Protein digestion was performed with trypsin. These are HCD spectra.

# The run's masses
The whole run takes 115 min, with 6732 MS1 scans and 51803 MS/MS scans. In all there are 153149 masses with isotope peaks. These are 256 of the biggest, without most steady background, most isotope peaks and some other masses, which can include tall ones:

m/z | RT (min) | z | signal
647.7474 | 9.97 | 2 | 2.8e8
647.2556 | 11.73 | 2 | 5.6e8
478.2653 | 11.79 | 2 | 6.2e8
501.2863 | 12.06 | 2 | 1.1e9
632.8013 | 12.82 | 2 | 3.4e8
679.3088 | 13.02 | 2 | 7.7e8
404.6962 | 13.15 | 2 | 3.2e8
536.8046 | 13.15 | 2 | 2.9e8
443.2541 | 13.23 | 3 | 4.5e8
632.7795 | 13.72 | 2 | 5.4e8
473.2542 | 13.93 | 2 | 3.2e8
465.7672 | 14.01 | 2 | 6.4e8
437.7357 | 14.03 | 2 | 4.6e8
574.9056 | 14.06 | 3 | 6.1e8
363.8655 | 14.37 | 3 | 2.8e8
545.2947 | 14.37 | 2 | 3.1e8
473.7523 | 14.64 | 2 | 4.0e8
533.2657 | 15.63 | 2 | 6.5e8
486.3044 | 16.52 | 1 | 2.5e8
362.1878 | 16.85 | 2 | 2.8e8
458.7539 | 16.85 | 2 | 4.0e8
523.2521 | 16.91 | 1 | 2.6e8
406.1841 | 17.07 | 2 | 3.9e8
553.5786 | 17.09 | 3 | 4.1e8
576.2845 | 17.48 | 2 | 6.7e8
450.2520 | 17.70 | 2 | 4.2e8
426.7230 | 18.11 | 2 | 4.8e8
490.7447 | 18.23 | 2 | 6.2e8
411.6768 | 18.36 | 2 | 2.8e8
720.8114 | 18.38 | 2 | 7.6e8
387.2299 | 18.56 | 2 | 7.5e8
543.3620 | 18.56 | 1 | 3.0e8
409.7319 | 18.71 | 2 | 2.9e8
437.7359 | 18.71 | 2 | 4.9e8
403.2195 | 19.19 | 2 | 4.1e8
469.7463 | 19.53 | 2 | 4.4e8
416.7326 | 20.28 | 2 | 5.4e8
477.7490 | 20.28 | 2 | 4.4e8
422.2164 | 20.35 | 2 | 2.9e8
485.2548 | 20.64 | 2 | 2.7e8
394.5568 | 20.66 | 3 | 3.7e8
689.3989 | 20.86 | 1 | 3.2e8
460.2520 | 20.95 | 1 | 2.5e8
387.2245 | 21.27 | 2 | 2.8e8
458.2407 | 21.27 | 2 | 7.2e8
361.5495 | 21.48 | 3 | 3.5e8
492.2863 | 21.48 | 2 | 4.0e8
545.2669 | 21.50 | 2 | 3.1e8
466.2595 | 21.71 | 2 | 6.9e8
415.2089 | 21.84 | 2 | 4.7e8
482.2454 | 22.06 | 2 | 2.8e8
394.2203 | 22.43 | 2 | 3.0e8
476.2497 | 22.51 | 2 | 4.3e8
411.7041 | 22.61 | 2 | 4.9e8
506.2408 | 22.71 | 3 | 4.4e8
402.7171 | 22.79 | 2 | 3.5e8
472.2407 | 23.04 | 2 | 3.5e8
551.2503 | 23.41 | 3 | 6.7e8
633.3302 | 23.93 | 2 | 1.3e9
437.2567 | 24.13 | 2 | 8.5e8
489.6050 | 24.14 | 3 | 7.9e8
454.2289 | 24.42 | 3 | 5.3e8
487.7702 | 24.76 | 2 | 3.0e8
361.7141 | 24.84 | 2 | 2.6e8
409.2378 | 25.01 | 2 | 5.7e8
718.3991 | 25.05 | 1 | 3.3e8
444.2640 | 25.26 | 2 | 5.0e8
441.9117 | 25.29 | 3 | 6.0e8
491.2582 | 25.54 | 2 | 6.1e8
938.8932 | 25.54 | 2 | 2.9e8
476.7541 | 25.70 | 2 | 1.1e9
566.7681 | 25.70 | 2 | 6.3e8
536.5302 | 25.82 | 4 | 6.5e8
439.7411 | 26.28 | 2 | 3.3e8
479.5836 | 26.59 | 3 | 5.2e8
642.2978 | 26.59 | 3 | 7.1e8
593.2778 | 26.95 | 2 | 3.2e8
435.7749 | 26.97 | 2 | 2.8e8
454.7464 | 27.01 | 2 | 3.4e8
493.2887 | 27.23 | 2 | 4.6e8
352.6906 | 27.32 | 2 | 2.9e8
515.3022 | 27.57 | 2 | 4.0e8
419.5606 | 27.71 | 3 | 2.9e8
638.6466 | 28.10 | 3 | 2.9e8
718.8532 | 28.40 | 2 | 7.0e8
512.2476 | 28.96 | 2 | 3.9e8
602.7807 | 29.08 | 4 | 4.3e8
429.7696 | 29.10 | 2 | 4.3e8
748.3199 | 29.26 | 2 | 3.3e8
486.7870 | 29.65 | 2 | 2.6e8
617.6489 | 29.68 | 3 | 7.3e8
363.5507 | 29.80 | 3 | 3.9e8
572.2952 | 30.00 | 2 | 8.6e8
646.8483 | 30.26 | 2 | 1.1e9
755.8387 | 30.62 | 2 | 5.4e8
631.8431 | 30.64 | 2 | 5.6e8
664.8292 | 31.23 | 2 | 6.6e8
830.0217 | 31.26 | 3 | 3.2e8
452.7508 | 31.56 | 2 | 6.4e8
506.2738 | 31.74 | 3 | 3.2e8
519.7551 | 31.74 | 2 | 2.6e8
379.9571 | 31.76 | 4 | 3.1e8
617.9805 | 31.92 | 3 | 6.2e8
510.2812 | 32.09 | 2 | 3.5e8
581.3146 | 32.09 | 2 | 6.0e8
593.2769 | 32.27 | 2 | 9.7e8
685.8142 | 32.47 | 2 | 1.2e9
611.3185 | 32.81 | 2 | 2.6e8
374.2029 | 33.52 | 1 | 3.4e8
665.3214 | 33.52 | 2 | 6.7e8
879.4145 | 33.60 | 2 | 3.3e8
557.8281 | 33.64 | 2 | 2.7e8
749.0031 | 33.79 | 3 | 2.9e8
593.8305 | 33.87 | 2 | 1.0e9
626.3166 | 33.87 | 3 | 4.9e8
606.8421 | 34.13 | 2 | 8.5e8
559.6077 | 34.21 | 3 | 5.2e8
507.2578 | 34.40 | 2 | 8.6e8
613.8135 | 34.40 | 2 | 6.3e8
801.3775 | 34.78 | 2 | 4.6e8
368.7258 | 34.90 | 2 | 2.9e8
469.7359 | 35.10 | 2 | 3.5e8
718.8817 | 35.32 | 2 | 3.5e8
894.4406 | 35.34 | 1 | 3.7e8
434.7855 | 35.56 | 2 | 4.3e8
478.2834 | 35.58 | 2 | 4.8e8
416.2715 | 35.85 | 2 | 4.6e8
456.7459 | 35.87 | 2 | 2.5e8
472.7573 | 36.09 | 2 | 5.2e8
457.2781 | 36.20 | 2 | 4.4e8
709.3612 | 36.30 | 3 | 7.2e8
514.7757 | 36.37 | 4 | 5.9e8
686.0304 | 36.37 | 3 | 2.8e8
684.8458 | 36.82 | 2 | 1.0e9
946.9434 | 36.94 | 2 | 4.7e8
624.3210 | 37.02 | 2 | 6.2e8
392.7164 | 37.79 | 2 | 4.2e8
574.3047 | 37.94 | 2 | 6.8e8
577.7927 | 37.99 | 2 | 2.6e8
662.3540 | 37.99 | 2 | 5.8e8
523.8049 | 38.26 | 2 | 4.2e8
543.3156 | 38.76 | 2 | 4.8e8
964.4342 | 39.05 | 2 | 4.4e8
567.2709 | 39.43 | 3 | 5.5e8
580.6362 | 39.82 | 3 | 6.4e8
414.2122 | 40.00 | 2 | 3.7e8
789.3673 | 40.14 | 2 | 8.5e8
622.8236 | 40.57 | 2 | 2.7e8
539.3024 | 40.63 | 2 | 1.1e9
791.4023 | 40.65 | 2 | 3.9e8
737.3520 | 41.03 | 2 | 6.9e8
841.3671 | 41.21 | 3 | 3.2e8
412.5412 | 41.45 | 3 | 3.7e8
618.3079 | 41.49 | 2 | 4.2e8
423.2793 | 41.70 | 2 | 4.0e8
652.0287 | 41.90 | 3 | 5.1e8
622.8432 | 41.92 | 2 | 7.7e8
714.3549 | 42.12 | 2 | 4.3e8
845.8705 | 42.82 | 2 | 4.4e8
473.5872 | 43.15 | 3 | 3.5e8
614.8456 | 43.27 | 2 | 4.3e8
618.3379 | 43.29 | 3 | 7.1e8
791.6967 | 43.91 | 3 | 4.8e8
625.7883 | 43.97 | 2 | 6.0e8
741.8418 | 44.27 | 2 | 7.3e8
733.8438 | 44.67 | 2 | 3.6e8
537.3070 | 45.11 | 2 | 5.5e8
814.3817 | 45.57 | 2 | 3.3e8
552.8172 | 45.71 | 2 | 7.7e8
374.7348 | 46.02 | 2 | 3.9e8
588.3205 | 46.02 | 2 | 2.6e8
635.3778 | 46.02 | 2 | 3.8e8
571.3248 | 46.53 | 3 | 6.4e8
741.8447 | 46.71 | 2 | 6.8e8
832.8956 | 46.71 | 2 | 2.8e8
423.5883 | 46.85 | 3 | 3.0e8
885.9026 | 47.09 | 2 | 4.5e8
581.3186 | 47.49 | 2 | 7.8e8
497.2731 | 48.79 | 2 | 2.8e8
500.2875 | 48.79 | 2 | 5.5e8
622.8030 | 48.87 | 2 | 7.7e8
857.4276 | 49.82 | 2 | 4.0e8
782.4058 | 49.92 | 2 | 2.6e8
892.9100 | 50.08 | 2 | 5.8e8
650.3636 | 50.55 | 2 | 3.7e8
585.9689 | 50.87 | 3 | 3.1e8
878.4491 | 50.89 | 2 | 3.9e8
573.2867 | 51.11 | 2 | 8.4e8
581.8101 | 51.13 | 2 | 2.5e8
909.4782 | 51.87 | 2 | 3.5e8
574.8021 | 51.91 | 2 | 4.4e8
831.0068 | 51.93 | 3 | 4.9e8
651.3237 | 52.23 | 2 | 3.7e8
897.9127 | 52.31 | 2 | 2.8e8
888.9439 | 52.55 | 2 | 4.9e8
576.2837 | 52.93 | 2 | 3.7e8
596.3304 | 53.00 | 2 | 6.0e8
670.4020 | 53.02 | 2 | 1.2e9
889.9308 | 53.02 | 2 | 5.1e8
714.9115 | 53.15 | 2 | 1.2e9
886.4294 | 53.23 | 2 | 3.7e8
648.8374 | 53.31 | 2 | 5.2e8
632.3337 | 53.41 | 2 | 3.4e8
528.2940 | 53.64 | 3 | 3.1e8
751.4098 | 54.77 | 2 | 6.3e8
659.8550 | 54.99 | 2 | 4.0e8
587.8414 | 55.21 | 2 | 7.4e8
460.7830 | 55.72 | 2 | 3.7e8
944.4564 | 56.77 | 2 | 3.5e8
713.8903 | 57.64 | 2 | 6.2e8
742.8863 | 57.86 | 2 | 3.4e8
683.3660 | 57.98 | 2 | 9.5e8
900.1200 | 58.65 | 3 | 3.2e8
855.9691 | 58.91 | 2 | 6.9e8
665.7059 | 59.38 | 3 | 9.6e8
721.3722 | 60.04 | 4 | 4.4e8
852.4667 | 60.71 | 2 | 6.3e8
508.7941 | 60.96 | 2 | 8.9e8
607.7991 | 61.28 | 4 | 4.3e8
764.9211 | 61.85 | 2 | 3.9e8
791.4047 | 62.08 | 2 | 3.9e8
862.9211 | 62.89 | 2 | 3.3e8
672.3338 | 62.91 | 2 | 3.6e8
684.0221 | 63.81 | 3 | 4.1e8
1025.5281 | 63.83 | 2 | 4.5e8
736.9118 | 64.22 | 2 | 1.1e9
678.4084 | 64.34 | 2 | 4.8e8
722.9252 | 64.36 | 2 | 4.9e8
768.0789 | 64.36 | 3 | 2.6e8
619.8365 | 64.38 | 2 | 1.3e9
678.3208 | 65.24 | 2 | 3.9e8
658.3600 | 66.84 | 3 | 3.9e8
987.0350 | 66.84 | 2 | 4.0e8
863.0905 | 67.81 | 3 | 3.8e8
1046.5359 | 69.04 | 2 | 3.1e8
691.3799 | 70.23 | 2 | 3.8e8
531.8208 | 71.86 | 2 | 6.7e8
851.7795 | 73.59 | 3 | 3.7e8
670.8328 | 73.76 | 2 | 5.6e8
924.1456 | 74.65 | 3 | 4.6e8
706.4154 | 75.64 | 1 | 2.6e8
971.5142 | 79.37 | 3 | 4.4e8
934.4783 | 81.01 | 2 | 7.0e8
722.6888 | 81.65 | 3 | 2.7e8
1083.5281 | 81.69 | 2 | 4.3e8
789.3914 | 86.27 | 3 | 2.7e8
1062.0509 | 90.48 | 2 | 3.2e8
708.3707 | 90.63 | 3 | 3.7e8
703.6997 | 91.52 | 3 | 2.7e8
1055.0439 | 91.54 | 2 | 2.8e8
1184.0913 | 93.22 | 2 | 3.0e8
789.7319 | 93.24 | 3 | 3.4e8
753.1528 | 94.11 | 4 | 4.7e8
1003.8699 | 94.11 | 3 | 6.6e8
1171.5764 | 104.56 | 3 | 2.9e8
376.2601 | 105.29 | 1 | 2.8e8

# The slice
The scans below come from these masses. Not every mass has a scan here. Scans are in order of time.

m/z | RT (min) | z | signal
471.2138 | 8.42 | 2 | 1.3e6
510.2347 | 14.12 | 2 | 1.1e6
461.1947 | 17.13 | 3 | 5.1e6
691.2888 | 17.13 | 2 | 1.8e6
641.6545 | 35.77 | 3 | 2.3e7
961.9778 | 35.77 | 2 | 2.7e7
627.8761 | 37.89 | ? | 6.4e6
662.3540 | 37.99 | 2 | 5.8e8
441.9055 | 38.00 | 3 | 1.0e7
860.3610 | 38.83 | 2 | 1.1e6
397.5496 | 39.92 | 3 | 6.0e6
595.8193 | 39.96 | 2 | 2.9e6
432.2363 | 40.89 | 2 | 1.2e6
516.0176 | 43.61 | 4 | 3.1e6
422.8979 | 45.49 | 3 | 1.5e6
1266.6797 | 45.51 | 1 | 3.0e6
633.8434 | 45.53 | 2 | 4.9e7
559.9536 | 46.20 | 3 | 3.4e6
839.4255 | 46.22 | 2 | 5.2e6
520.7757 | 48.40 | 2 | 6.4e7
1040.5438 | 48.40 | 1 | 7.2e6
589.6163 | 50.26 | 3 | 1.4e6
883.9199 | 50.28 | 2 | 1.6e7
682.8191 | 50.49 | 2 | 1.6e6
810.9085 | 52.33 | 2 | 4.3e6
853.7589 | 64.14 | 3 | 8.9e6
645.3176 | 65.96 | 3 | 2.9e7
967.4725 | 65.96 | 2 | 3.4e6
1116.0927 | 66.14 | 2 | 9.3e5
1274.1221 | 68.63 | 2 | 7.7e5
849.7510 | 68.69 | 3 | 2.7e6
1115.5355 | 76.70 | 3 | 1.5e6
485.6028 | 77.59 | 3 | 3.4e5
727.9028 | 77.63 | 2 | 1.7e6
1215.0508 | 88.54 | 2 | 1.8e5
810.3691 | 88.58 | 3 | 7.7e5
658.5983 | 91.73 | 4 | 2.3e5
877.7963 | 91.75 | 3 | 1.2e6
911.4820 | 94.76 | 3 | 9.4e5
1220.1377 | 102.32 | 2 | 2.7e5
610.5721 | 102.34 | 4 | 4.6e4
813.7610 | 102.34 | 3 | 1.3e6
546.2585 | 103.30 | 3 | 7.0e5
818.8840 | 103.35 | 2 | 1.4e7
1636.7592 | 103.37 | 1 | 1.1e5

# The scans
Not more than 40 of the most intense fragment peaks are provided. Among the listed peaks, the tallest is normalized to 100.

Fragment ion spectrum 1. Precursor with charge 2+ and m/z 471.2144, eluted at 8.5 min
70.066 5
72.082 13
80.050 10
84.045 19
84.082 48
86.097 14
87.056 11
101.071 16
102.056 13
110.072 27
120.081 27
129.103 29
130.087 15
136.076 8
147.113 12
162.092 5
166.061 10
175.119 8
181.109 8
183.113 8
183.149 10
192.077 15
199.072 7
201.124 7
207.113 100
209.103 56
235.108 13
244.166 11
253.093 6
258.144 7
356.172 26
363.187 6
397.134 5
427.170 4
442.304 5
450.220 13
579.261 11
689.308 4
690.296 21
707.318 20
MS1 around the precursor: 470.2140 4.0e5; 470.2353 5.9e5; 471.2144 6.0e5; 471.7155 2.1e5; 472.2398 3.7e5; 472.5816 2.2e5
Interpreted peaks:
84.045	Imm-E-H2O
84.082	Imm-K-NH3
101.071	Imm-Q
102.056	Imm-E
120.081	Imm-F
129.103	y(1)-H2O
130.087	y(1)-NH3
147.113	y(1)
207.113	a(2)
235.108	b(2)
258.144	y(2)-H2O
363.187	y(3)
450.220	y(4)
579.261	y(5)
689.308	y(6)-H2O
690.296	y(6)-NH3
707.318	y(6)
Best match: SFQESSEK (prob. 99%)

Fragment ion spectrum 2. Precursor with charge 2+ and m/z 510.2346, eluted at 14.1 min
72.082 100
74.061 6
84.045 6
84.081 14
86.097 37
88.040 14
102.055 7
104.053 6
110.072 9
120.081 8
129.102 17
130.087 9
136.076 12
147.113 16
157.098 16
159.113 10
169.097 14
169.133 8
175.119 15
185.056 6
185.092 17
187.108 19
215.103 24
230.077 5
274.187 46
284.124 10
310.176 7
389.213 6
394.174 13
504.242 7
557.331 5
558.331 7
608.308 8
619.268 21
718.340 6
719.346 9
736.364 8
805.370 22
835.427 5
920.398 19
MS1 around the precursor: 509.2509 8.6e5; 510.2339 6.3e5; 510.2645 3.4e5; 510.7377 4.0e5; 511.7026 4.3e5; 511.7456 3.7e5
Interpreted peaks:
72.082	Imm-V
88.040	Imm-D
175.119	y(1)
187.108	a(2)
215.103	b(2)
274.187	y(2)
284.124	b(3)-H2O
389.213	y(3)
504.242	y(4)
619.268	y(5)
718.340	y(6)
805.370	y(7)
920.398	y(8)
Best match: VDSVDDDVR (prob. 99%)

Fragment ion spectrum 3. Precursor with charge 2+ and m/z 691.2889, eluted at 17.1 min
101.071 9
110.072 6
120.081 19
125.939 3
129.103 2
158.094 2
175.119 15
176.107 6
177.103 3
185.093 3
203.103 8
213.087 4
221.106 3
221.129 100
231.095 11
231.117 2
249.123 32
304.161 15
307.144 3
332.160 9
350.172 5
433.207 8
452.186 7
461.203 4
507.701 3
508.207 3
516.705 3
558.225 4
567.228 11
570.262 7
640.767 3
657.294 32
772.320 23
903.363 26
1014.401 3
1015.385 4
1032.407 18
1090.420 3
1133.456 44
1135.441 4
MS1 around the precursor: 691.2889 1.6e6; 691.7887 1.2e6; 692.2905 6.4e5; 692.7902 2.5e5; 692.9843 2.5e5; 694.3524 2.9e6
Interpreted peaks:
110.072	Imm-H
120.081	Imm-F
158.094	y(1)-NH3
175.119	y(1)
203.103	internal TE-CO
213.087	internal TE-H2O
221.129	a(2)
231.095	internal TE
231.117	b(2)-H2O
249.123	b(2)
304.161	y(2)
332.160	b(3)-H2O
350.172	b(3)
433.207	y(3)
452.186	y(7)^2
461.203	b(4)-H2O
507.701	y(8)-H2O^2
508.207	y(8)-H2O^2 M+1
516.705	y(8)^2
558.225	y(9)-H2O^2
567.228	y(9)^2
570.262	y(4)
640.767	y(10)^2
657.294	y(5)
772.320	y(6)
903.363	y(7)
1014.401	y(8)-H2O
1015.385	y(8)-NH3
1032.407	y(8)
1133.456	y(9)
Best match: TFTEMDSHEER (prob. 99%)

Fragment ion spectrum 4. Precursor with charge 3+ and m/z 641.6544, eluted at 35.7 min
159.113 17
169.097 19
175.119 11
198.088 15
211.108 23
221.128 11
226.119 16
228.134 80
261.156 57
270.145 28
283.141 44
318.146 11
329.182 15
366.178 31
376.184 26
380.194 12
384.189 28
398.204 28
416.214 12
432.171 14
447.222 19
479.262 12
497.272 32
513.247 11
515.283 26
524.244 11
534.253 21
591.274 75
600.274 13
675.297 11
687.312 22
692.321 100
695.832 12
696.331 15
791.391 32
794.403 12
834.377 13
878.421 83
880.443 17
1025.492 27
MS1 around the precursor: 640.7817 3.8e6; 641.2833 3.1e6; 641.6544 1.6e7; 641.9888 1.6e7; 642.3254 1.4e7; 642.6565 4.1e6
Interpreted peaks:
169.097	internal PA
211.108	b(2)-NH3
228.134	b(2)
261.156	y(2)
283.141	internal PAN
329.182	b(3)
376.184	y(3)
384.189	internal PANT
398.204	b(4)-H2O
416.214	b(4)
447.222	y(4)
497.272	b(5)-H2O
513.247	y(10)^2
515.283	b(5)
534.253	y(5)
591.274	y(6)
675.297	y(7)-NH3
692.321	y(7)
695.832	y(14)-H2O^2
696.331	y(14)-NH3^2
791.391	y(8)
878.421	y(9)
1025.492	y(10)
Best match: VQTSVPANTFSVTGSADNK (prob. 99%)

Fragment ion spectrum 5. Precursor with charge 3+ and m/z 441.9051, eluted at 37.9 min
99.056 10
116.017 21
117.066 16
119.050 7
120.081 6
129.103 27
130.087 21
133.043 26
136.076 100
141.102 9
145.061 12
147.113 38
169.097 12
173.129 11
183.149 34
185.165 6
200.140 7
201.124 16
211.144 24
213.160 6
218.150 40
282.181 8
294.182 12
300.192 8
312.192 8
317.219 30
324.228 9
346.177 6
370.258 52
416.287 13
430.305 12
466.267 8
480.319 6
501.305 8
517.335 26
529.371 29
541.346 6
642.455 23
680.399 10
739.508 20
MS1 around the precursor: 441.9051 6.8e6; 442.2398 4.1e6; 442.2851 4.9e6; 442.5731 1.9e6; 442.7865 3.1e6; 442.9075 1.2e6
Interpreted peaks:
129.103	y(1)-H2O
130.087	y(1)-NH3
133.043	Imm-C(cam)
136.076	Imm-Y
141.102	a(2)
147.113	y(1)
169.097	b(2)
183.149	internal PL-CO
185.165	internal LV-CO
200.140	y(2)-H2O
201.124	y(2)-NH3
211.144	internal PL
213.160	internal LV
218.150	y(2)
282.181	b(3)
294.182	internal PLT-H2O
300.192	y(3)-NH3
312.192	internal PLT
317.219	y(3)
430.305	y(4)
466.267	b(5)-H2O
517.335	y(5)
680.399	y(6)
Best match: APLTTC[Carbamidomethyl]YSLVAK (prob. 99%)

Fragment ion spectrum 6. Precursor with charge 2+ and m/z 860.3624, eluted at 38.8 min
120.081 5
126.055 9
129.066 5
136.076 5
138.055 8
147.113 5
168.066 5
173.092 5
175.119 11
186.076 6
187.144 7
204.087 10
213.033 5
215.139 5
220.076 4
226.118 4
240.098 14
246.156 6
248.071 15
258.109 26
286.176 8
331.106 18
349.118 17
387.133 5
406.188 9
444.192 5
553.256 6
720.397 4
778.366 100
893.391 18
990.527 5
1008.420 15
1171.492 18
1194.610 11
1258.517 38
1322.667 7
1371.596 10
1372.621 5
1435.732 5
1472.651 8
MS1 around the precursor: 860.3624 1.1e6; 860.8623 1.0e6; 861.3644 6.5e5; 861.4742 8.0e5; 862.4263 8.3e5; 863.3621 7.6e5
Interpreted peaks:
120.081	Imm-F
136.076	Imm-Y
175.119	y(1)
187.144	internal TL-CO
215.139	internal TL
220.076	a(2)
226.118	internal PQ
246.156	y(2)
248.071	b(2)
331.106	b(3)-H2O
349.118	b(3)
406.188	y(3)
444.192	b(4)-H2O
553.256	y(4)
778.366	y(6)
893.391	y(7)
1008.420	y(8)
1171.492	y(9)
1258.517	y(10)
1371.596	y(11)
1472.651	y(12)
Best match: SC[Carbamidomethyl]TLSYDDPQFC[Carbamidomethyl]AR (prob. 99%)

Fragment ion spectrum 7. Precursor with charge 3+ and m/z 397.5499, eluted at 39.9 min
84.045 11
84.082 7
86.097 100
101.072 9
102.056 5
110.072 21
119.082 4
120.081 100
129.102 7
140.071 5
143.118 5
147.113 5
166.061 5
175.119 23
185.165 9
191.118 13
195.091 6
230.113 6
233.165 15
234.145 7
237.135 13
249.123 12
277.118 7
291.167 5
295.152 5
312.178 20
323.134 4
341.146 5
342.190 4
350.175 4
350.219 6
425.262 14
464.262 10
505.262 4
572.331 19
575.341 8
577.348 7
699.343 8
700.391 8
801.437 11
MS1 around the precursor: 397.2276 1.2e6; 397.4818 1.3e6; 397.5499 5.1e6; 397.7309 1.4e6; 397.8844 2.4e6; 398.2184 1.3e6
Interpreted peaks:
84.045	Imm-E-H2O
86.097	Imm-L/I
101.072	Imm-Q
102.056	Imm-E
110.072	Imm-H
120.081	Imm-F
175.119	y(1)
230.113	internal TQ
233.165	a(2)
249.123	internal FE-CO
277.118	internal FE
295.152	y(2)-NH3
312.178	y(2)
425.262	y(3)
572.331	y(4)
700.391	y(5)
801.437	y(6)
Best match: LFETQFIHR (prob. 99%)

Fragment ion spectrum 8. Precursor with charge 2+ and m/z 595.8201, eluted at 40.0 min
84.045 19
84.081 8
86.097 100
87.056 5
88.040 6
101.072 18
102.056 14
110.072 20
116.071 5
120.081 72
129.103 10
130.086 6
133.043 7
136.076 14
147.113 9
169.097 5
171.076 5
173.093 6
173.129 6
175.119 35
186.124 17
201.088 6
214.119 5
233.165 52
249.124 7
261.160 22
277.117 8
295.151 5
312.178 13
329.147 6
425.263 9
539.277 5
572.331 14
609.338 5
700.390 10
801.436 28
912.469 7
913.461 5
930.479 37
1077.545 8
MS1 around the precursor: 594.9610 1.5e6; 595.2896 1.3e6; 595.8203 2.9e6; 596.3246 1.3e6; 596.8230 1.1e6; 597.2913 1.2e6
Same neutral mass as scan 7, at another charge and at about the same time. Recurring here: scan 7's y(1), y(2), y(3), y(4), y(5) and y(6).
Interpreted peaks:
84.045	Imm-E-H2O
86.097	Imm-L/I
101.072	Imm-Q
102.056	Imm-E
110.072	Imm-H
120.081	Imm-F
175.119	y(1)
233.165	a(2)
249.124	internal FE-CO
261.160	b(2)
277.117	internal FE
295.151	y(2)-NH3
312.178	y(2)
425.263	y(3)
539.277	y(8)^2
572.331	y(4)
700.390	y(5)
801.436	y(6)
912.469	y(7)-H2O
913.461	y(7)-NH3
930.479	y(7)
1077.545	y(8)
Best match: LFETQFIHR (prob. 99%)

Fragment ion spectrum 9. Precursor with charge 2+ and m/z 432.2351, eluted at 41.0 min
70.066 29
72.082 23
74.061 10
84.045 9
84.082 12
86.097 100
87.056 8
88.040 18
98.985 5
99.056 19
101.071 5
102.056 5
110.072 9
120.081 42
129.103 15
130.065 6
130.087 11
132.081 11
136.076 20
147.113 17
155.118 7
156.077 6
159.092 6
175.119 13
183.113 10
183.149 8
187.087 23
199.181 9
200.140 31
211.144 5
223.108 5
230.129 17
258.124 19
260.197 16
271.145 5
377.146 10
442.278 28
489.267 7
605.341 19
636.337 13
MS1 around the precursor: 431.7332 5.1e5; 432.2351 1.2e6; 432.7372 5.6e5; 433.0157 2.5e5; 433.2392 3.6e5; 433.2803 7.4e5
Interpreted peaks:
84.082	Imm-K-NH3
86.097	Imm-L/I
87.056	a(1)
88.040	Imm-D
120.081	Imm-F
129.103	y(1)-H2O
130.087	y(1)-NH3
147.113	y(1)
200.140	a(2)
260.197	y(2)
377.146	internal FND
489.267	y(4)
636.337	y(5)
Best match: NLFNDLK (prob. 99%)

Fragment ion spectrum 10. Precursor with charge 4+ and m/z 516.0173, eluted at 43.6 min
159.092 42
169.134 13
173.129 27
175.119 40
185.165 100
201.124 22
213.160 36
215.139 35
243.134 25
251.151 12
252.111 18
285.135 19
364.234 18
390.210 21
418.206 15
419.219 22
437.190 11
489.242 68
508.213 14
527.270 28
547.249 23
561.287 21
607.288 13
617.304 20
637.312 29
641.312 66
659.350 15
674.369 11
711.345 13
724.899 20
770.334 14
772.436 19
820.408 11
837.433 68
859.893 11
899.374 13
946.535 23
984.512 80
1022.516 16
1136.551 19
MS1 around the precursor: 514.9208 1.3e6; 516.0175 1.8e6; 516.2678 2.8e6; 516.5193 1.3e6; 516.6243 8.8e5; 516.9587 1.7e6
Interpreted peaks:
159.092	Imm-W
175.119	y(1)
185.165	a(2)
213.160	b(2)
215.139	internal IE-CO
243.134	internal IE
252.111	internal HN
285.135	internal FH
390.210	y(3)
419.219	y(7)^2
437.190	internal HNGQ
527.270	y(4)
637.312	y(11)^2
641.312	y(5)
820.408	y(7)-NH3
837.433	y(7)
859.893	y(14)-NH3^2
1022.516	y(9)
1136.551	y(10)
Best match: LVIEWFHNGQPVNHTNR (prob. 99%)

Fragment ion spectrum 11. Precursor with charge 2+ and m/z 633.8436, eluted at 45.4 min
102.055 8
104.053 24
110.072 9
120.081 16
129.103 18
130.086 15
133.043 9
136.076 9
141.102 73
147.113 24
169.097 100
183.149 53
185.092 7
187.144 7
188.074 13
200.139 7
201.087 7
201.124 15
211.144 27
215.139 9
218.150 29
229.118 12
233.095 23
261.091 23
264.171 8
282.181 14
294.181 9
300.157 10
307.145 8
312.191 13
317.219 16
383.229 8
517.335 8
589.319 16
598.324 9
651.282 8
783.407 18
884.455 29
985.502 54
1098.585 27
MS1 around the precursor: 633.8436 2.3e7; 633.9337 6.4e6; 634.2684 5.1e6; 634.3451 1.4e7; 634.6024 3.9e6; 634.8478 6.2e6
Relative to scan 5, the neutral mass is about 57.02 Da lighter. Shared peaks include scan 5's b(2), b(3), y(1), y(2), y(3) and y(5).
Interpreted peaks:
129.103	y(1)-H2O
130.086	y(1)-NH3
136.076	Imm-Y
141.102	a(2)
147.113	y(1)
169.097	b(2)
183.149	internal PL-CO
187.144	internal LT-CO
200.139	y(2)-H2O
201.124	y(2)-NH3
211.144	internal PL
215.139	internal LT
218.150	y(2)
264.171	b(3)-H2O
282.181	b(3)
294.181	internal PLT-H2O
312.191	internal PLT
317.219	y(3)
383.229	b(4)
517.335	y(5)
589.319	y(11)-H2O^2
598.324	y(11)^2
783.407	y(7)
884.455	y(8)
985.502	y(9)
1098.585	y(10)
Best match: APLTTCYSLVAK (prob. 99%)

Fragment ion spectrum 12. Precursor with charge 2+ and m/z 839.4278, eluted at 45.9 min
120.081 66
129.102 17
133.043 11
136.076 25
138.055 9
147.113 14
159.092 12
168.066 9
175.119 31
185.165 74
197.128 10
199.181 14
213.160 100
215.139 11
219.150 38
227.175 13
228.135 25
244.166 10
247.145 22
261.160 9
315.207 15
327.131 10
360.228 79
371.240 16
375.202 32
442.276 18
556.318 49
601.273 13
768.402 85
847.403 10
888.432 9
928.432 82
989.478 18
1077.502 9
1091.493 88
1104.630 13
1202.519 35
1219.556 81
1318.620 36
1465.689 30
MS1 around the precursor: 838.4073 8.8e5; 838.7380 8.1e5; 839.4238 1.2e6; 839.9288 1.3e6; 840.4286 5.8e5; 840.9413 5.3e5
Interpreted peaks:
120.081	Imm-F
133.043	Imm-C(cam)
136.076	Imm-Y
175.119	y(1)
185.165	a(2)
197.128	internal PV
213.160	b(2)
219.150	internal FV-CO
228.135	internal VQ
247.145	internal FV
261.160	internal IF
327.131	internal PDN
360.228	b(3)
371.240	y(3)
375.202	internal FVQ
442.276	y(4)
556.318	y(5)
601.273	y(10)-H2O^2
768.402	y(7)
928.432	y(8)
1091.493	y(9)
1202.519	y(10)-NH3
1219.556	y(10)
1318.620	y(11)
1465.689	y(12)
Best match: VIFVQYC[Carbamidomethyl]PDNAPVR (prob. 99%)

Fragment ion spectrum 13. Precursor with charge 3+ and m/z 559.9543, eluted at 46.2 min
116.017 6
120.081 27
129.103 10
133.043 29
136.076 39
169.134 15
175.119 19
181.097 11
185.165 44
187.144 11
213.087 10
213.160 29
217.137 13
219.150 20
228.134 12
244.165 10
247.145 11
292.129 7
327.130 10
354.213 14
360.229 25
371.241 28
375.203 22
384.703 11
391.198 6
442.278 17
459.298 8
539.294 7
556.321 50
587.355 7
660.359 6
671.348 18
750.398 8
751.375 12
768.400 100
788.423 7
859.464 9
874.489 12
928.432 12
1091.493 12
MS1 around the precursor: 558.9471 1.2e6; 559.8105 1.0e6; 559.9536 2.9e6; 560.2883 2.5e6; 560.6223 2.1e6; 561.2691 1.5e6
The same neutral mass as scan 12, at another charge and at about the same time. Recurring here: that scan's b(3), y(1), y(3), y(4), y(5), y(7), y(8) and y(9).
Interpreted peaks:
120.081	Imm-F
133.043	Imm-C(cam)
136.076	Imm-Y
175.119	y(1)
185.165	a(2)
213.087	internal PD
213.160	b(2)
219.150	internal FV-CO
228.134	internal VQ
247.145	internal FV
292.129	internal QY
327.130	internal PDN
354.213	y(3)-NH3
360.229	b(3)
371.241	y(3)
375.203	internal FVQ
384.703	y(7)^2
391.198	internal VQY
442.278	y(4)
459.298	b(4)
539.294	y(5)-NH3
556.321	y(5)
587.355	b(5)
671.348	y(6)
751.375	y(7)-NH3
768.400	y(7)
928.432	y(8)
1091.493	y(9)
Best match: VIFVQYC[Carbamidomethyl]PDNAPVR (prob. 99%)

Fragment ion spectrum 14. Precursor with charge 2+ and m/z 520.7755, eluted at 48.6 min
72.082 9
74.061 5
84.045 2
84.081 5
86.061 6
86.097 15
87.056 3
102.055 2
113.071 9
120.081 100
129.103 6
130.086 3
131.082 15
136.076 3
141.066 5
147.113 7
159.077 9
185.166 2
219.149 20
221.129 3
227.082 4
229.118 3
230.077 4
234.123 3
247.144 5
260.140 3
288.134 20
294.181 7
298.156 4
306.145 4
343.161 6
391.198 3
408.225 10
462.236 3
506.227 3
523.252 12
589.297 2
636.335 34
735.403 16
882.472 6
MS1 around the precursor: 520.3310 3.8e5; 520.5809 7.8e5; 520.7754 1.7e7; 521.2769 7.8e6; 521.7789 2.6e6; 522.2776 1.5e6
Interpreted peaks:
72.082	Imm-V
74.061	Imm-T
84.081	Imm-K-NH3
86.097	Imm-L/I
87.056	Imm-N
120.081	Imm-F
129.103	y(1)-H2O
130.086	y(1)-NH3
131.082	a(2)
141.066	b(2)-H2O
147.113	y(1)
159.077	b(2)
219.149	internal FV-CO
229.118	internal LD
230.077	internal DN
247.144	internal FV
288.134	b(3)-H2O
294.181	y(2)
306.145	b(3)
343.161	internal LDN
391.198	y(3)-NH3
408.225	y(3)
506.227	y(4)-NH3
523.252	y(4)
636.335	y(5)
735.403	y(6)
882.472	y(7)
Best match: GTFVLDNFK (prob. 99%)

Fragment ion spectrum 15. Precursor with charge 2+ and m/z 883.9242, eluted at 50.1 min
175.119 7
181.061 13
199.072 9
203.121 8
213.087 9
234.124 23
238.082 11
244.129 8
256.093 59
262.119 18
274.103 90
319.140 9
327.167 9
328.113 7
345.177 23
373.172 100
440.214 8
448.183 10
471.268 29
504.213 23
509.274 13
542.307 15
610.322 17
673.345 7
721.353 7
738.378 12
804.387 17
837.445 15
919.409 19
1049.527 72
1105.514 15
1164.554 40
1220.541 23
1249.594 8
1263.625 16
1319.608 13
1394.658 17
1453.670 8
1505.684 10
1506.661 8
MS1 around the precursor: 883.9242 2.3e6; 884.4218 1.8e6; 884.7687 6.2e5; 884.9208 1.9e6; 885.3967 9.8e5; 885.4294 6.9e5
Interpreted peaks:
199.072	b(2)-H2O
213.087	internal DP
244.129	internal SGV
256.093	b(3)-H2O
274.103	b(3)
328.113	internal DPD
345.177	a(4)
373.172	b(4)
440.214	internal PDVQ
504.213	b(5)
509.274	y(4)
610.322	y(5)
721.353	y(6)-NH3
738.378	y(6)
837.445	y(7)
1049.527	y(9)
1164.554	y(10)
1263.625	y(11)
1394.658	y(12)
Best match: [Acetyl]-SSGVMVDPDVQTSFQK (prob. 90%)

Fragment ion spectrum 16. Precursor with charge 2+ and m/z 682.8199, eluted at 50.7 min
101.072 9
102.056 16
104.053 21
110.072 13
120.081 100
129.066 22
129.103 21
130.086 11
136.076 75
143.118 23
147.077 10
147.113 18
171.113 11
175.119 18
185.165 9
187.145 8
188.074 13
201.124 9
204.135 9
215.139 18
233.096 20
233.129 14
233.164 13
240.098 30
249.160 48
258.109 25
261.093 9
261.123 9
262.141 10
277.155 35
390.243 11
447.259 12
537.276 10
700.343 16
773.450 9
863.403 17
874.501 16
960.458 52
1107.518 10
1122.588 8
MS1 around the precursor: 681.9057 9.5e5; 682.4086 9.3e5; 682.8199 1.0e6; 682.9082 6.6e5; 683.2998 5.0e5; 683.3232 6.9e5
Interpreted peaks:
101.072	Imm-Q
102.056	a(1)
120.081	Imm-F
136.076	Imm-Y
175.119	y(1)
233.129	internal PY-CO
240.098	b(2)-H2O
258.109	b(2)
261.123	internal PY
537.276	y(4)
700.343	y(5)
863.403	y(6)
960.458	y(7)
1107.518	y(8)
Best match: EQFPYYFNTR (prob. 99%)

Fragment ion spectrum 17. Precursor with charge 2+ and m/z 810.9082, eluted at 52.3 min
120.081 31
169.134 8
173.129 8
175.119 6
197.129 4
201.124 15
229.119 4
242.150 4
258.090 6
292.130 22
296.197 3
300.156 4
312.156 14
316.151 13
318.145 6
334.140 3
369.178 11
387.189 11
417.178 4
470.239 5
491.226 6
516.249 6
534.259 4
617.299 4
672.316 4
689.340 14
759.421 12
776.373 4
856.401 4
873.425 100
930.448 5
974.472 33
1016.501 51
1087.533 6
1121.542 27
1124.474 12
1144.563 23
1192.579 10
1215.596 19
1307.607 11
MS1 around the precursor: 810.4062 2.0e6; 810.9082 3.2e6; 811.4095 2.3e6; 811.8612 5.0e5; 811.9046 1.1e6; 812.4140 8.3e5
Interpreted peaks:
120.081	Imm-F
173.129	a(2)
175.119	y(1)
201.124	b(2)
229.119	internal LD
296.197	b(3)-H2O
300.156	internal LDA
316.151	internal SLD
334.140	internal DAF
387.189	internal SLDA
672.316	y(6)-NH3
689.340	y(6)
776.373	y(7)
856.401	y(8)-NH3
873.425	y(8)
974.472	y(9)
1121.542	y(10)
1192.579	y(11)
1307.607	y(12)
Best match: ISLDAFTPSPGMQTR (prob. 99%)

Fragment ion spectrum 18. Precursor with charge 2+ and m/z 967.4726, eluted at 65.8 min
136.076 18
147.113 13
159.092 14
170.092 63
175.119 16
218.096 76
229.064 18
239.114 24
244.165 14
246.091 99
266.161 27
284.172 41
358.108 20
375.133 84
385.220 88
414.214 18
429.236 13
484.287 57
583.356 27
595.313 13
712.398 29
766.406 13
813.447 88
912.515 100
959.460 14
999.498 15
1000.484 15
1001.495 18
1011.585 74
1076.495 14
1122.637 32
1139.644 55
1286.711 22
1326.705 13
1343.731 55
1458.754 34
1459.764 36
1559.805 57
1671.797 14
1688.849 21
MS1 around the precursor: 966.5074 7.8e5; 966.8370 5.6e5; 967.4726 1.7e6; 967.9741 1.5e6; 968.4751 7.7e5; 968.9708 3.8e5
Interpreted peaks:
147.113	y(1)
218.096	a(2)
229.064	b(2)-NH3
239.114	internal TH
246.091	b(2)
266.161	y(2)-H2O
284.172	y(2)
358.108	b(3)-NH3
375.133	b(3)
385.220	y(3)
429.236	internal VVTE
484.287	y(4)
583.356	y(5)
712.398	y(6)
813.447	y(7)
912.515	y(8)
1011.585	y(9)
1139.644	y(10)
1286.711	y(11)
1326.705	y(12)-NH3
1343.731	y(12)
1458.754	y(13)
1459.764	y(13) M+1
1559.805	y(14)
1688.849	y(15)
Best match: NMETDGFQVVTEVVTHK (prob. 99%)

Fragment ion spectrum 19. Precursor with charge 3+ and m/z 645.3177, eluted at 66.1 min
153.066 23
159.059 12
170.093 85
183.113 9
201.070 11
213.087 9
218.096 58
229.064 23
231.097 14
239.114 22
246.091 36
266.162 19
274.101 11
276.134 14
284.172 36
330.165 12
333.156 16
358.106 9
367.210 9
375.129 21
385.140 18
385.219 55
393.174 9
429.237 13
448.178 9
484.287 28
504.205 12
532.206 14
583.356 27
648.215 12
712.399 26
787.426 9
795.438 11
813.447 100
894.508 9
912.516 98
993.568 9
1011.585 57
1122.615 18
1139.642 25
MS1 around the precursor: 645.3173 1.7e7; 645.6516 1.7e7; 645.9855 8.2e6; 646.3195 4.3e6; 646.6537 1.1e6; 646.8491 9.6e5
Same neutral mass as scan 18, at another charge and at about the same time. Recurring here: scan 18's y(3), y(4), y(5), y(6), y(7), y(8), y(9) and y(10).
Interpreted peaks:
213.087	internal ET-H2O
218.096	a(2)
229.064	b(2)-NH3
231.097	internal ET
239.114	internal TH
246.091	b(2)
266.162	y(2)-H2O
274.101	internal TDG
276.134	internal FQ
284.172	y(2)
330.165	internal VTE
333.156	internal GFQ
358.106	b(3)-NH3
367.210	y(3)-H2O
385.219	y(3)
429.237	internal VVTE
484.287	y(4)
583.356	y(5)
712.399	y(6)
795.438	y(7)-H2O
813.447	y(7)
894.508	y(8)-H2O
912.516	y(8)
993.568	y(9)-H2O
1011.585	y(9)
1122.615	y(10)-NH3
1139.642	y(10)
Best match: NMETDGFQVVTEVVTHK (prob. 99%)

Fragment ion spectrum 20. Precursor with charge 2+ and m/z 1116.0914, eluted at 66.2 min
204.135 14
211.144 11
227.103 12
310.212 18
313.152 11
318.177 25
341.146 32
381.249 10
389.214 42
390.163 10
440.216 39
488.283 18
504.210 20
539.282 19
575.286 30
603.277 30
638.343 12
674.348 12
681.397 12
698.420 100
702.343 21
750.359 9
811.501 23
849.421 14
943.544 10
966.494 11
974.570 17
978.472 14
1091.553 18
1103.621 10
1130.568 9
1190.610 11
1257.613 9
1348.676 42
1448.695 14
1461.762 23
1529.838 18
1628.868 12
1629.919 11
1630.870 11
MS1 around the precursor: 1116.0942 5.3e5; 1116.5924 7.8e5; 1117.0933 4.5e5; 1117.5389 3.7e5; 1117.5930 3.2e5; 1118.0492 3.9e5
Interpreted peaks:
204.135	y(2)
211.144	internal LP
227.103	internal PE
310.212	internal PLV
318.177	y(3)
341.146	internal PEN
381.249	internal PLVA
389.214	y(4)
390.163	b(3)
440.216	internal PENV
488.283	y(5)
504.210	b(4)
539.282	internal PENVV
575.286	a(5)
603.277	b(5)
674.348	a(6)
681.397	y(7)-NH3
698.420	y(7)
702.343	b(6)
811.501	y(8)
974.570	y(9)
1257.613	b(11)
1529.838	y(14)
Best match: YPENVVVDNVQYLPLVANGK (prob. 99%)

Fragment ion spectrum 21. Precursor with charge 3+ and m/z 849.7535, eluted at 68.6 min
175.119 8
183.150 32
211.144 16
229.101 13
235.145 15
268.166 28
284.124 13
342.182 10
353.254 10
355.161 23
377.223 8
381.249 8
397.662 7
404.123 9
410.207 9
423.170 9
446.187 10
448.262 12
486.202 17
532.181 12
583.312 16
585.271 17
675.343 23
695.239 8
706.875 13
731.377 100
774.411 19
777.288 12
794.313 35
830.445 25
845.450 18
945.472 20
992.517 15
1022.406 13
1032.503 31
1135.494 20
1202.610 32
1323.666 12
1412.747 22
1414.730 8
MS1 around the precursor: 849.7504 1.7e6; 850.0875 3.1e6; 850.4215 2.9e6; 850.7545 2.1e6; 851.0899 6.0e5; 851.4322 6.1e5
Interpreted peaks:
183.150	internal LP-CO
211.144	internal LP
229.101	internal PM
235.145	a(2)
268.166	internal PIG
284.124	internal PGE
342.182	internal PML
355.161	internal PGEA
377.223	y(3)
381.249	internal LPIG
404.123	internal C[Carbamidomethyl]EN
423.170	b(3)
448.262	y(4)
486.202	internal PGEAM
532.181	internal C[Carbamidomethyl]ENQ
583.312	internal PIGLSD
585.271	internal PGEAMV
706.875	y(14)^2
731.377	y(7)
777.288	b(6)-NH3
794.313	b(6)
830.445	y(8)
945.472	y(9)
1022.406	b(8)
1032.503	y(10)
1135.494	b(9)
1202.610	y(12)
1412.747	y(14)
Best match: VYC[Carbamidomethyl]ENQPMLPIGLSDVPGEAMVK (prob. 99%)

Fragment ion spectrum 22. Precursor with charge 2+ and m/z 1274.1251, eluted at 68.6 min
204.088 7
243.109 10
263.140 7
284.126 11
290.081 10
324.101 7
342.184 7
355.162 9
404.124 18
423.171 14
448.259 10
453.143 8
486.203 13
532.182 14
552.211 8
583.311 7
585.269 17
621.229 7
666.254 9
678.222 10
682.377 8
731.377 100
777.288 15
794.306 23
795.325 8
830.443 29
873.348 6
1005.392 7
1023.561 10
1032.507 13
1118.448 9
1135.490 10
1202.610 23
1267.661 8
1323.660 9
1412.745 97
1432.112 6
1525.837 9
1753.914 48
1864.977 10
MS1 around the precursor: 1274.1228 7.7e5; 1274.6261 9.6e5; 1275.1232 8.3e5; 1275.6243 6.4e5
Same neutral mass as scan 21, in a different charge state and at about the same time. Shared peaks include scan 21's b(6), b(9), y(4), y(7), y(8), y(10), y(12) and y(14).
Interpreted peaks:
243.109	internal NQ
263.140	b(2)
284.126	internal PGE
290.081	internal C[Carbamidomethyl]E
324.101	internal YC[Carbamidomethyl]
342.184	internal PML
355.162	internal PGEA
404.124	internal C[Carbamidomethyl]EN
423.171	b(3)
448.259	y(4)
453.143	internal YC[Carbamidomethyl]E
486.203	internal PGEAM
532.182	internal C[Carbamidomethyl]ENQ
552.211	b(4)
583.311	internal PIGLSD
585.269	internal PGEAMV
666.254	b(5)
731.377	y(7)
777.288	b(6)-NH3
794.306	b(6)
830.443	y(8)
873.348	b(7)-H2O
1005.392	b(8)-NH3
1032.507	y(10)
1135.490	b(9)
1202.610	y(12)
1412.745	y(14)
1525.837	y(15)
1753.914	y(17)
1864.977	y(18)-NH3
Best match: VYC[Carbamidomethyl]ENQPMLPIGLSDVPGEAMVK (prob. 99%)

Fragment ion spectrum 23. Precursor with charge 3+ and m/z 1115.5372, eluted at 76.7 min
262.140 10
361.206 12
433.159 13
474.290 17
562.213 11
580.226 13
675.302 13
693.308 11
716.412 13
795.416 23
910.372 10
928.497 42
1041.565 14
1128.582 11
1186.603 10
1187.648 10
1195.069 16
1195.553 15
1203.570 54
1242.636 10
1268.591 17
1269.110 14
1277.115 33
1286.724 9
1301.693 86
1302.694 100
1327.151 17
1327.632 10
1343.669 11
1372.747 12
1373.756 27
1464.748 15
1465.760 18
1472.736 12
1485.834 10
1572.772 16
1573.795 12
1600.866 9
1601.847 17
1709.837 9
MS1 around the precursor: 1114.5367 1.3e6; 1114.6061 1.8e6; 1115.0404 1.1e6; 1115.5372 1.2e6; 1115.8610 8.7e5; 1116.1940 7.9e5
Interpreted peaks:
433.159	b(4)
562.213	b(5)-H2O
580.226	b(5)
675.302	b(6)-H2O
693.308	b(6)
795.416	y(6)
1041.565	y(8)
1128.582	y(9)
1195.069	y(21)-NH3^2
1203.570	y(21)^2
1242.636	y(10)
1268.591	y(22)-NH3^2
1277.115	y(22)^2
1343.669	y(11)
1572.772	y(13)
1709.837	y(14)
Best match: TTDDFLVFPANENNGHTQTNSFVGYWITR (prob. 90%)

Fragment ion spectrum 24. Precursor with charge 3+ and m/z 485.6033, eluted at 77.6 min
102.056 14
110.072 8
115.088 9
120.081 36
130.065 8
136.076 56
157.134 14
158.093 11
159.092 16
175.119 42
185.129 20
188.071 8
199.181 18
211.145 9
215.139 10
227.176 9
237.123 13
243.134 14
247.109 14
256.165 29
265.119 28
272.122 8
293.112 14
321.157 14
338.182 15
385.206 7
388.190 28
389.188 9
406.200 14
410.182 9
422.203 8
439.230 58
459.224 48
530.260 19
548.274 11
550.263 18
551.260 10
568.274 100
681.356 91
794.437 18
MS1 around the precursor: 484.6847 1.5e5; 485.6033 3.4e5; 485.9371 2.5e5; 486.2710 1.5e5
Interpreted peaks:
102.056	a(1)
136.076	Imm-Y
157.134	internal LA-CO
158.093	y(1)-NH3
175.119	y(1)
185.129	internal LA
199.181	internal LL-CO
215.139	internal LE-CO
227.176	internal LL
243.134	internal LE
256.165	internal LAA
265.119	a(2)
293.112	b(2)
321.157	y(2)-NH3
338.182	y(2)
388.190	b(3)-H2O
406.200	b(3)
422.203	y(3)-NH3
439.230	y(3)
459.224	b(4)-H2O
530.260	b(5)-H2O
548.274	b(5)
550.263	y(4)-H2O
568.274	y(4)
681.356	y(5)
794.437	y(6)
Best match: EYLAALLLETYR (prob. 99%)

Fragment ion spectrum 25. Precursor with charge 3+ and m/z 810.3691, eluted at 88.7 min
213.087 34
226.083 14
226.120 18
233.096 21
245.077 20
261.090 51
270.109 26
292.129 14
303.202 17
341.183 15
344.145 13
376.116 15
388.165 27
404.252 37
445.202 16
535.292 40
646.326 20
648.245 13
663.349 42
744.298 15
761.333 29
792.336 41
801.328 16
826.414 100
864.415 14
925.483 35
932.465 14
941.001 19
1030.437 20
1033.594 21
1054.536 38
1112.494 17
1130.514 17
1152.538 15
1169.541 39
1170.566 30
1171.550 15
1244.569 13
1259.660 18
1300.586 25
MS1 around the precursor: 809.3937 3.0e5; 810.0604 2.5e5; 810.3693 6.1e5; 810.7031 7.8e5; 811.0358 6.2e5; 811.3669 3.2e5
Interpreted peaks:
213.087	internal PD
233.096	a(2)
245.077	internal DE
261.090	b(2)
270.109	internal GPD
292.129	internal YQ
303.202	y(3)
344.145	internal DEV
376.116	internal MDE
388.165	internal IC[Carbamidomethyl]N
404.252	y(4)
535.292	y(5)
646.326	y(6)-NH3
648.245	b(5)
663.349	y(6)
744.298	b(6)-NH3
761.333	b(6)
801.328	b(7)-NH3
826.414	y(7)
925.483	y(8)
1030.437	b(9)
1054.536	y(9)
1152.538	y(10)-NH3
1169.541	y(10)
1300.586	y(11)
Best match: MEIC[Carbamidomethyl]NLGPDVMDEVYQMTGVK (prob. 99%)

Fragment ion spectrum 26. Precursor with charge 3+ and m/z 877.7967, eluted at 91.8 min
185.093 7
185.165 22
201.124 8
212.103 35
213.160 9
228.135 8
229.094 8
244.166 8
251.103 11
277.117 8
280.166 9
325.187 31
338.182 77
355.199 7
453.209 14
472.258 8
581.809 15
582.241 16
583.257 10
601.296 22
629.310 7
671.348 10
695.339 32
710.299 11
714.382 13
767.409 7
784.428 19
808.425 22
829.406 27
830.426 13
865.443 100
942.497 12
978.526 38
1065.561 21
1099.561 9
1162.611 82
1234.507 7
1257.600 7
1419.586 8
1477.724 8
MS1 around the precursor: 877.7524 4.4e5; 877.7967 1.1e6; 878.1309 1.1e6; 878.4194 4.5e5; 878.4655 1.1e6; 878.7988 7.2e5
Interpreted peaks:
185.093	internal PS
185.165	a(2)
201.124	internal LS
212.103	internal PN
213.160	b(2)
228.135	internal NL
229.094	internal NN
277.117	internal FE
325.187	internal LPN
338.182	y(2)
355.199	internal PSLG
453.209	y(3)
472.258	internal PNLF
581.809	y(10)^2
601.296	internal PNLFE
695.339	y(5)
714.382	internal PNLFEL
808.425	y(6)
865.443	y(7)
978.526	y(8)
1065.561	y(9)
1162.611	y(10)
1477.724	y(13)
Best match: VLPNLFELDLSNNPSLGLLEDYR (prob. 99%)

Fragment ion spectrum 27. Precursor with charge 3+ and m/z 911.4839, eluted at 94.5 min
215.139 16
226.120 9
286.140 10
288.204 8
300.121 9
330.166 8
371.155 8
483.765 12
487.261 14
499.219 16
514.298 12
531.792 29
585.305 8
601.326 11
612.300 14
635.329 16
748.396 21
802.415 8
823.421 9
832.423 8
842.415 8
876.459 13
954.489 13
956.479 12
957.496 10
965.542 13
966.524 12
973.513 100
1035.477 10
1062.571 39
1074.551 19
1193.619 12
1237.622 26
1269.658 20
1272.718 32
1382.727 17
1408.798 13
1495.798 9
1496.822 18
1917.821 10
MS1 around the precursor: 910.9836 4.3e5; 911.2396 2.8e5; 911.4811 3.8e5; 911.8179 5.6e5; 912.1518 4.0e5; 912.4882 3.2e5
Interpreted peaks:
215.139	b(2)
226.120	internal PQ
288.204	y(2)
330.166	b(3)
487.261	y(8)^2
514.298	y(4)
601.326	b(6)
635.329	b(12)^2
748.396	b(7)
823.421	y(14)-H2O^2
832.423	y(14)^2
876.459	y(7)
956.479	b(9)
957.496	y(16)^2
973.513	y(8)
1074.551	y(9)
1193.619	y(21)-NH3^2
1237.622	y(10)
1269.658	b(12)
1382.727	b(13)
1495.798	b(14)
Best match: TIDVTAFAHLAELIYTPQFSPEIR (prob. 99%)

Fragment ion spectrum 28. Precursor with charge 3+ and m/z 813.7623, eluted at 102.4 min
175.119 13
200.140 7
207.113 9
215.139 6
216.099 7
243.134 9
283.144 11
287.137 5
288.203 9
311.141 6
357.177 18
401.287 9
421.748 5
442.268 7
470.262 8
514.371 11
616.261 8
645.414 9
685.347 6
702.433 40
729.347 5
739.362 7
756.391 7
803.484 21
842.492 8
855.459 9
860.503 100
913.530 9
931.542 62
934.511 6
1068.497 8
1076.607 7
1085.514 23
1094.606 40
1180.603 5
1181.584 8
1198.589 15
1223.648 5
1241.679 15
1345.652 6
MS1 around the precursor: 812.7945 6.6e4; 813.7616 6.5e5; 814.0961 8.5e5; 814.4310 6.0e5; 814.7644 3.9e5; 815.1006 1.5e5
Interpreted peaks:
175.119	y(1)
215.139	a(2)
216.099	internal NT
243.134	b(2)
283.144	internal FY-CO
287.137	internal NTA
288.203	y(2)
311.141	internal FY
357.177	b(3)
401.287	y(3)
421.748	y(8)-H2O^2
442.268	a(4)
470.262	b(4)
514.371	y(4)
645.414	y(5)
685.347	b(6)
702.433	y(6)
739.362	b(7)-NH3
756.391	b(7)
803.484	y(7)
842.492	y(8)-H2O
855.459	b(8)
860.503	y(8)
913.530	y(9)-H2O
931.542	y(9)
1085.514	b(10)
1094.606	y(10)
1198.589	b(11)
1241.679	y(11)
Best match: LENINTAVDDIFYAGTGMLLLR (prob. 99%)

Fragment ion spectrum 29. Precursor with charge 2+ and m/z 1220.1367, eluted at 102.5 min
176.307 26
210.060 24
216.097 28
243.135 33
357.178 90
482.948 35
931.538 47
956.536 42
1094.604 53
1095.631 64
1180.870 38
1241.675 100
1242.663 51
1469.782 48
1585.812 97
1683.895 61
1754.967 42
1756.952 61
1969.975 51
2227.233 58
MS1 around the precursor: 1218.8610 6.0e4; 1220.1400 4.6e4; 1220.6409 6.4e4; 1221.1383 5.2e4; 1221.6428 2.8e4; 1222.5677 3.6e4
The same neutral mass as scan 28, in a different charge state and at about the same time. Recurring here: scan 28's b(2), b(3), y(9), y(10) and y(11).
Interpreted peaks:
216.097	internal NT
243.135	b(2)
357.178	b(3)
931.538	y(9)
1094.604	y(10)
1241.675	y(11)
1469.782	y(13)
1683.895	y(15)
Best match: LENINTAVDDIFYAGTGMLLLR (prob. 90%)

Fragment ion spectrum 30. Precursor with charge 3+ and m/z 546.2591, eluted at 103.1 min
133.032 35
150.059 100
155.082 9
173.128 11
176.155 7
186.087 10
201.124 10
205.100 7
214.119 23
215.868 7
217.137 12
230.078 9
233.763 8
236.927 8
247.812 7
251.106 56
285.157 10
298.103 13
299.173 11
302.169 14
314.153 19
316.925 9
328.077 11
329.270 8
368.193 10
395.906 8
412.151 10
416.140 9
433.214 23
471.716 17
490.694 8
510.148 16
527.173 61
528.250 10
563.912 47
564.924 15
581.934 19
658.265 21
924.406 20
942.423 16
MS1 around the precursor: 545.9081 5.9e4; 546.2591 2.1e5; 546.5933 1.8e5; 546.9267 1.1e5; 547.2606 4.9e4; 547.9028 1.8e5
Interpreted peaks:
150.059	y(1)
173.128	internal SL-CO
186.087	internal NA
201.124	internal SL
214.119	internal VN
230.078	internal DN
251.106	y(2)
285.157	internal VNA
298.103	b(3)-H2O
299.173	internal NAI
302.169	internal SLT
412.151	b(4)-H2O
416.140	internal ADND
433.214	y(4)-H2O
527.173	b(5)-H2O
658.265	b(6)
924.406	b(9)-H2O
942.423	b(9)
Best match: EADNDIVNAIMSLTM (prob. 90%)

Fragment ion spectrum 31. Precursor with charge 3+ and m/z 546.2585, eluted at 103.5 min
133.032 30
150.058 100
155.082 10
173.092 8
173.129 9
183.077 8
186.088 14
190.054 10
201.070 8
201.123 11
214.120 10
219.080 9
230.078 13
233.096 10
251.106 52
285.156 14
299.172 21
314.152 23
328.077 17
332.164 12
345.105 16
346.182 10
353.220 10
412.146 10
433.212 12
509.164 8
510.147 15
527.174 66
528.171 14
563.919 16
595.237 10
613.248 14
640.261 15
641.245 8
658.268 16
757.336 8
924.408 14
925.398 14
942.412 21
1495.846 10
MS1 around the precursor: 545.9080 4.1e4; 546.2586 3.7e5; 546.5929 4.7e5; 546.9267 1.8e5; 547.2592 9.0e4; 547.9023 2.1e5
Same precursor as scan 30 and at about the same time. Recurring here: scan 30's b(6), b(9), y(1) and y(2).
Interpreted peaks:
150.058	y(1)
173.092	a(2)
173.129	internal SL-CO
183.077	b(2)-H2O
186.088	internal NA
201.070	internal MS-H2O
201.123	internal SL
214.120	internal VN
219.080	internal MS
230.078	internal DN
233.096	y(2)-H2O
251.106	y(2)
285.156	internal VNA
299.172	internal NAI
314.152	internal IMS-H2O
332.164	internal IMS
345.105	internal DND
346.182	y(3)-H2O
412.146	b(4)-H2O
433.212	y(4)-H2O
527.174	b(5)-H2O
640.261	b(6)-H2O
641.245	b(6)-NH3
658.268	b(6)
757.336	b(7)
924.408	b(9)-H2O
942.412	b(9)
Best match: EADNDIVNAIMSLTM (prob. 90%)

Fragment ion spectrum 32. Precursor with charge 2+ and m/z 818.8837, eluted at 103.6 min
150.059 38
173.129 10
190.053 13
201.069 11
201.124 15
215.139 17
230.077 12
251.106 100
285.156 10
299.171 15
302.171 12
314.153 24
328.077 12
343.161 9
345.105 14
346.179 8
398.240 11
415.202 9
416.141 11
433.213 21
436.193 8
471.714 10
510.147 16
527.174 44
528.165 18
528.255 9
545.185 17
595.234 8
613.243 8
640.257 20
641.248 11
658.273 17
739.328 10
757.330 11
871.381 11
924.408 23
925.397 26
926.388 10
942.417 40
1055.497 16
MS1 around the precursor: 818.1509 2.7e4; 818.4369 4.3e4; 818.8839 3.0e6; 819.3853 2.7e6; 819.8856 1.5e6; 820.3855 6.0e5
The same neutral mass as scan 31, in a different charge state and at about the same time. Shared peaks include scan 31's b(6), b(7), b(9), y(1) and y(2).
Interpreted peaks:
150.059	y(1)
173.129	internal SL-CO
201.124	internal SL
215.139	internal LT
230.077	internal DN
251.106	y(2)
285.156	internal VNA
299.171	internal NAI
302.171	internal SLT
343.161	internal NDI
345.105	internal DND
346.179	y(3)-H2O
398.240	internal IVNA
416.141	internal ADND
433.213	y(4)-H2O
527.174	b(5)-H2O
545.185	b(5)
640.257	b(6)-H2O
641.248	b(6)-NH3
658.273	b(6)
739.328	b(7)-H2O
757.330	b(7)
871.381	b(8)
924.408	b(9)-H2O
925.397	b(9)-NH3
942.417	b(9)
1055.497	b(10)
Best match: EADNDIVNAIMSLTM (prob. 99%)

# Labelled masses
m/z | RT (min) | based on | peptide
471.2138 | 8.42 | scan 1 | SFQESSEK
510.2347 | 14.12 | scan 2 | VDSVDDDVR
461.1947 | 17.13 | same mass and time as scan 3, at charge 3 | TFTEMDSHEER
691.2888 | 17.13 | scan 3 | TFTEMDSHEER
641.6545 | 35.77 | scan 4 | VQTSVPANTFSVTGSADNK
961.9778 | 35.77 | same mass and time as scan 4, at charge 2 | VQTSVPANTFSVTGSADNK
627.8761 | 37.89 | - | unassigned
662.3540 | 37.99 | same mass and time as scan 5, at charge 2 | APLTTC[Carbamidomethyl]YSLVAK
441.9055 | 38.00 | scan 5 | APLTTC[Carbamidomethyl]YSLVAK
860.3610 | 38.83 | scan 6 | SC[Carbamidomethyl]TLSYDDPQFC[Carbamidomethyl]AR
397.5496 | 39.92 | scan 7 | LFETQFIHR
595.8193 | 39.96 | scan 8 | LFETQFIHR
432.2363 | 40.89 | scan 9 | NLFNDLK
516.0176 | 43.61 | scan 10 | LVIEWFHNGQPVNHTNR
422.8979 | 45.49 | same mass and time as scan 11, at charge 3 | APLTTCYSLVAK
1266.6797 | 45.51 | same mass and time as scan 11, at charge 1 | APLTTCYSLVAK
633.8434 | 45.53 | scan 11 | APLTTCYSLVAK
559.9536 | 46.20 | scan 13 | VIFVQYC[Carbamidomethyl]PDNAPVR
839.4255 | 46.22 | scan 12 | VIFVQYC[Carbamidomethyl]PDNAPVR
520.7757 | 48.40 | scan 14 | GTFVLDNFK
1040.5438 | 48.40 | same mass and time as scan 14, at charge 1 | GTFVLDNFK
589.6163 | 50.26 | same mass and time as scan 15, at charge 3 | [Acetyl]-SSGVMVDPDVQTSFQK
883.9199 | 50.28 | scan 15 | [Acetyl]-SSGVMVDPDVQTSFQK
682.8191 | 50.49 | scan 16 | EQFPYYFNTR
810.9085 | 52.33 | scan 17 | ISLDAFTPSPGMQTR
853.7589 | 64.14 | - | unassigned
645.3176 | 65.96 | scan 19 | NMETDGFQVVTEVVTHK
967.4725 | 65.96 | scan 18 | NMETDGFQVVTEVVTHK
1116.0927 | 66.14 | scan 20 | YPENVVVDNVQYLPLVANGK
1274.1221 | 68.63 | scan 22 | VYC[Carbamidomethyl]ENQPMLPIGLSDVPGEAMVK
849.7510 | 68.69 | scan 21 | VYC[Carbamidomethyl]ENQPMLPIGLSDVPGEAMVK
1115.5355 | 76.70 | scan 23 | TTDDFLVFPANENNGHTQTNSFVGYWITR
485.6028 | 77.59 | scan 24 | EYLAALLLETYR
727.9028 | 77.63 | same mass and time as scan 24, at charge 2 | EYLAALLLETYR
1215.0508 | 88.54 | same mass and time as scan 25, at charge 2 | MEIC[Carbamidomethyl]NLGPDVMDEVYQMTGVK
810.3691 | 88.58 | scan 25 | MEIC[Carbamidomethyl]NLGPDVMDEVYQMTGVK
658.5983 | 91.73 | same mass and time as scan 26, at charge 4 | VLPNLFELDLSNNPSLGLLEDYR
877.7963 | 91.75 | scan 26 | VLPNLFELDLSNNPSLGLLEDYR
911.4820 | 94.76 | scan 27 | TIDVTAFAHLAELIYTPQFSPEIR
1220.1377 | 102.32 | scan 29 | LENINTAVDDIFYAGTGMLLLR
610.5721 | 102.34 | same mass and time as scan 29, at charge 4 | LENINTAVDDIFYAGTGMLLLR
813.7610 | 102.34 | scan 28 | LENINTAVDDIFYAGTGMLLLR
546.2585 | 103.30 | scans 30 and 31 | EADNDIVNAIMSLTM
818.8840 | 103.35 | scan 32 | EADNDIVNAIMSLTM
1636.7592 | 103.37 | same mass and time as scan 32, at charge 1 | EADNDIVNAIMSLTM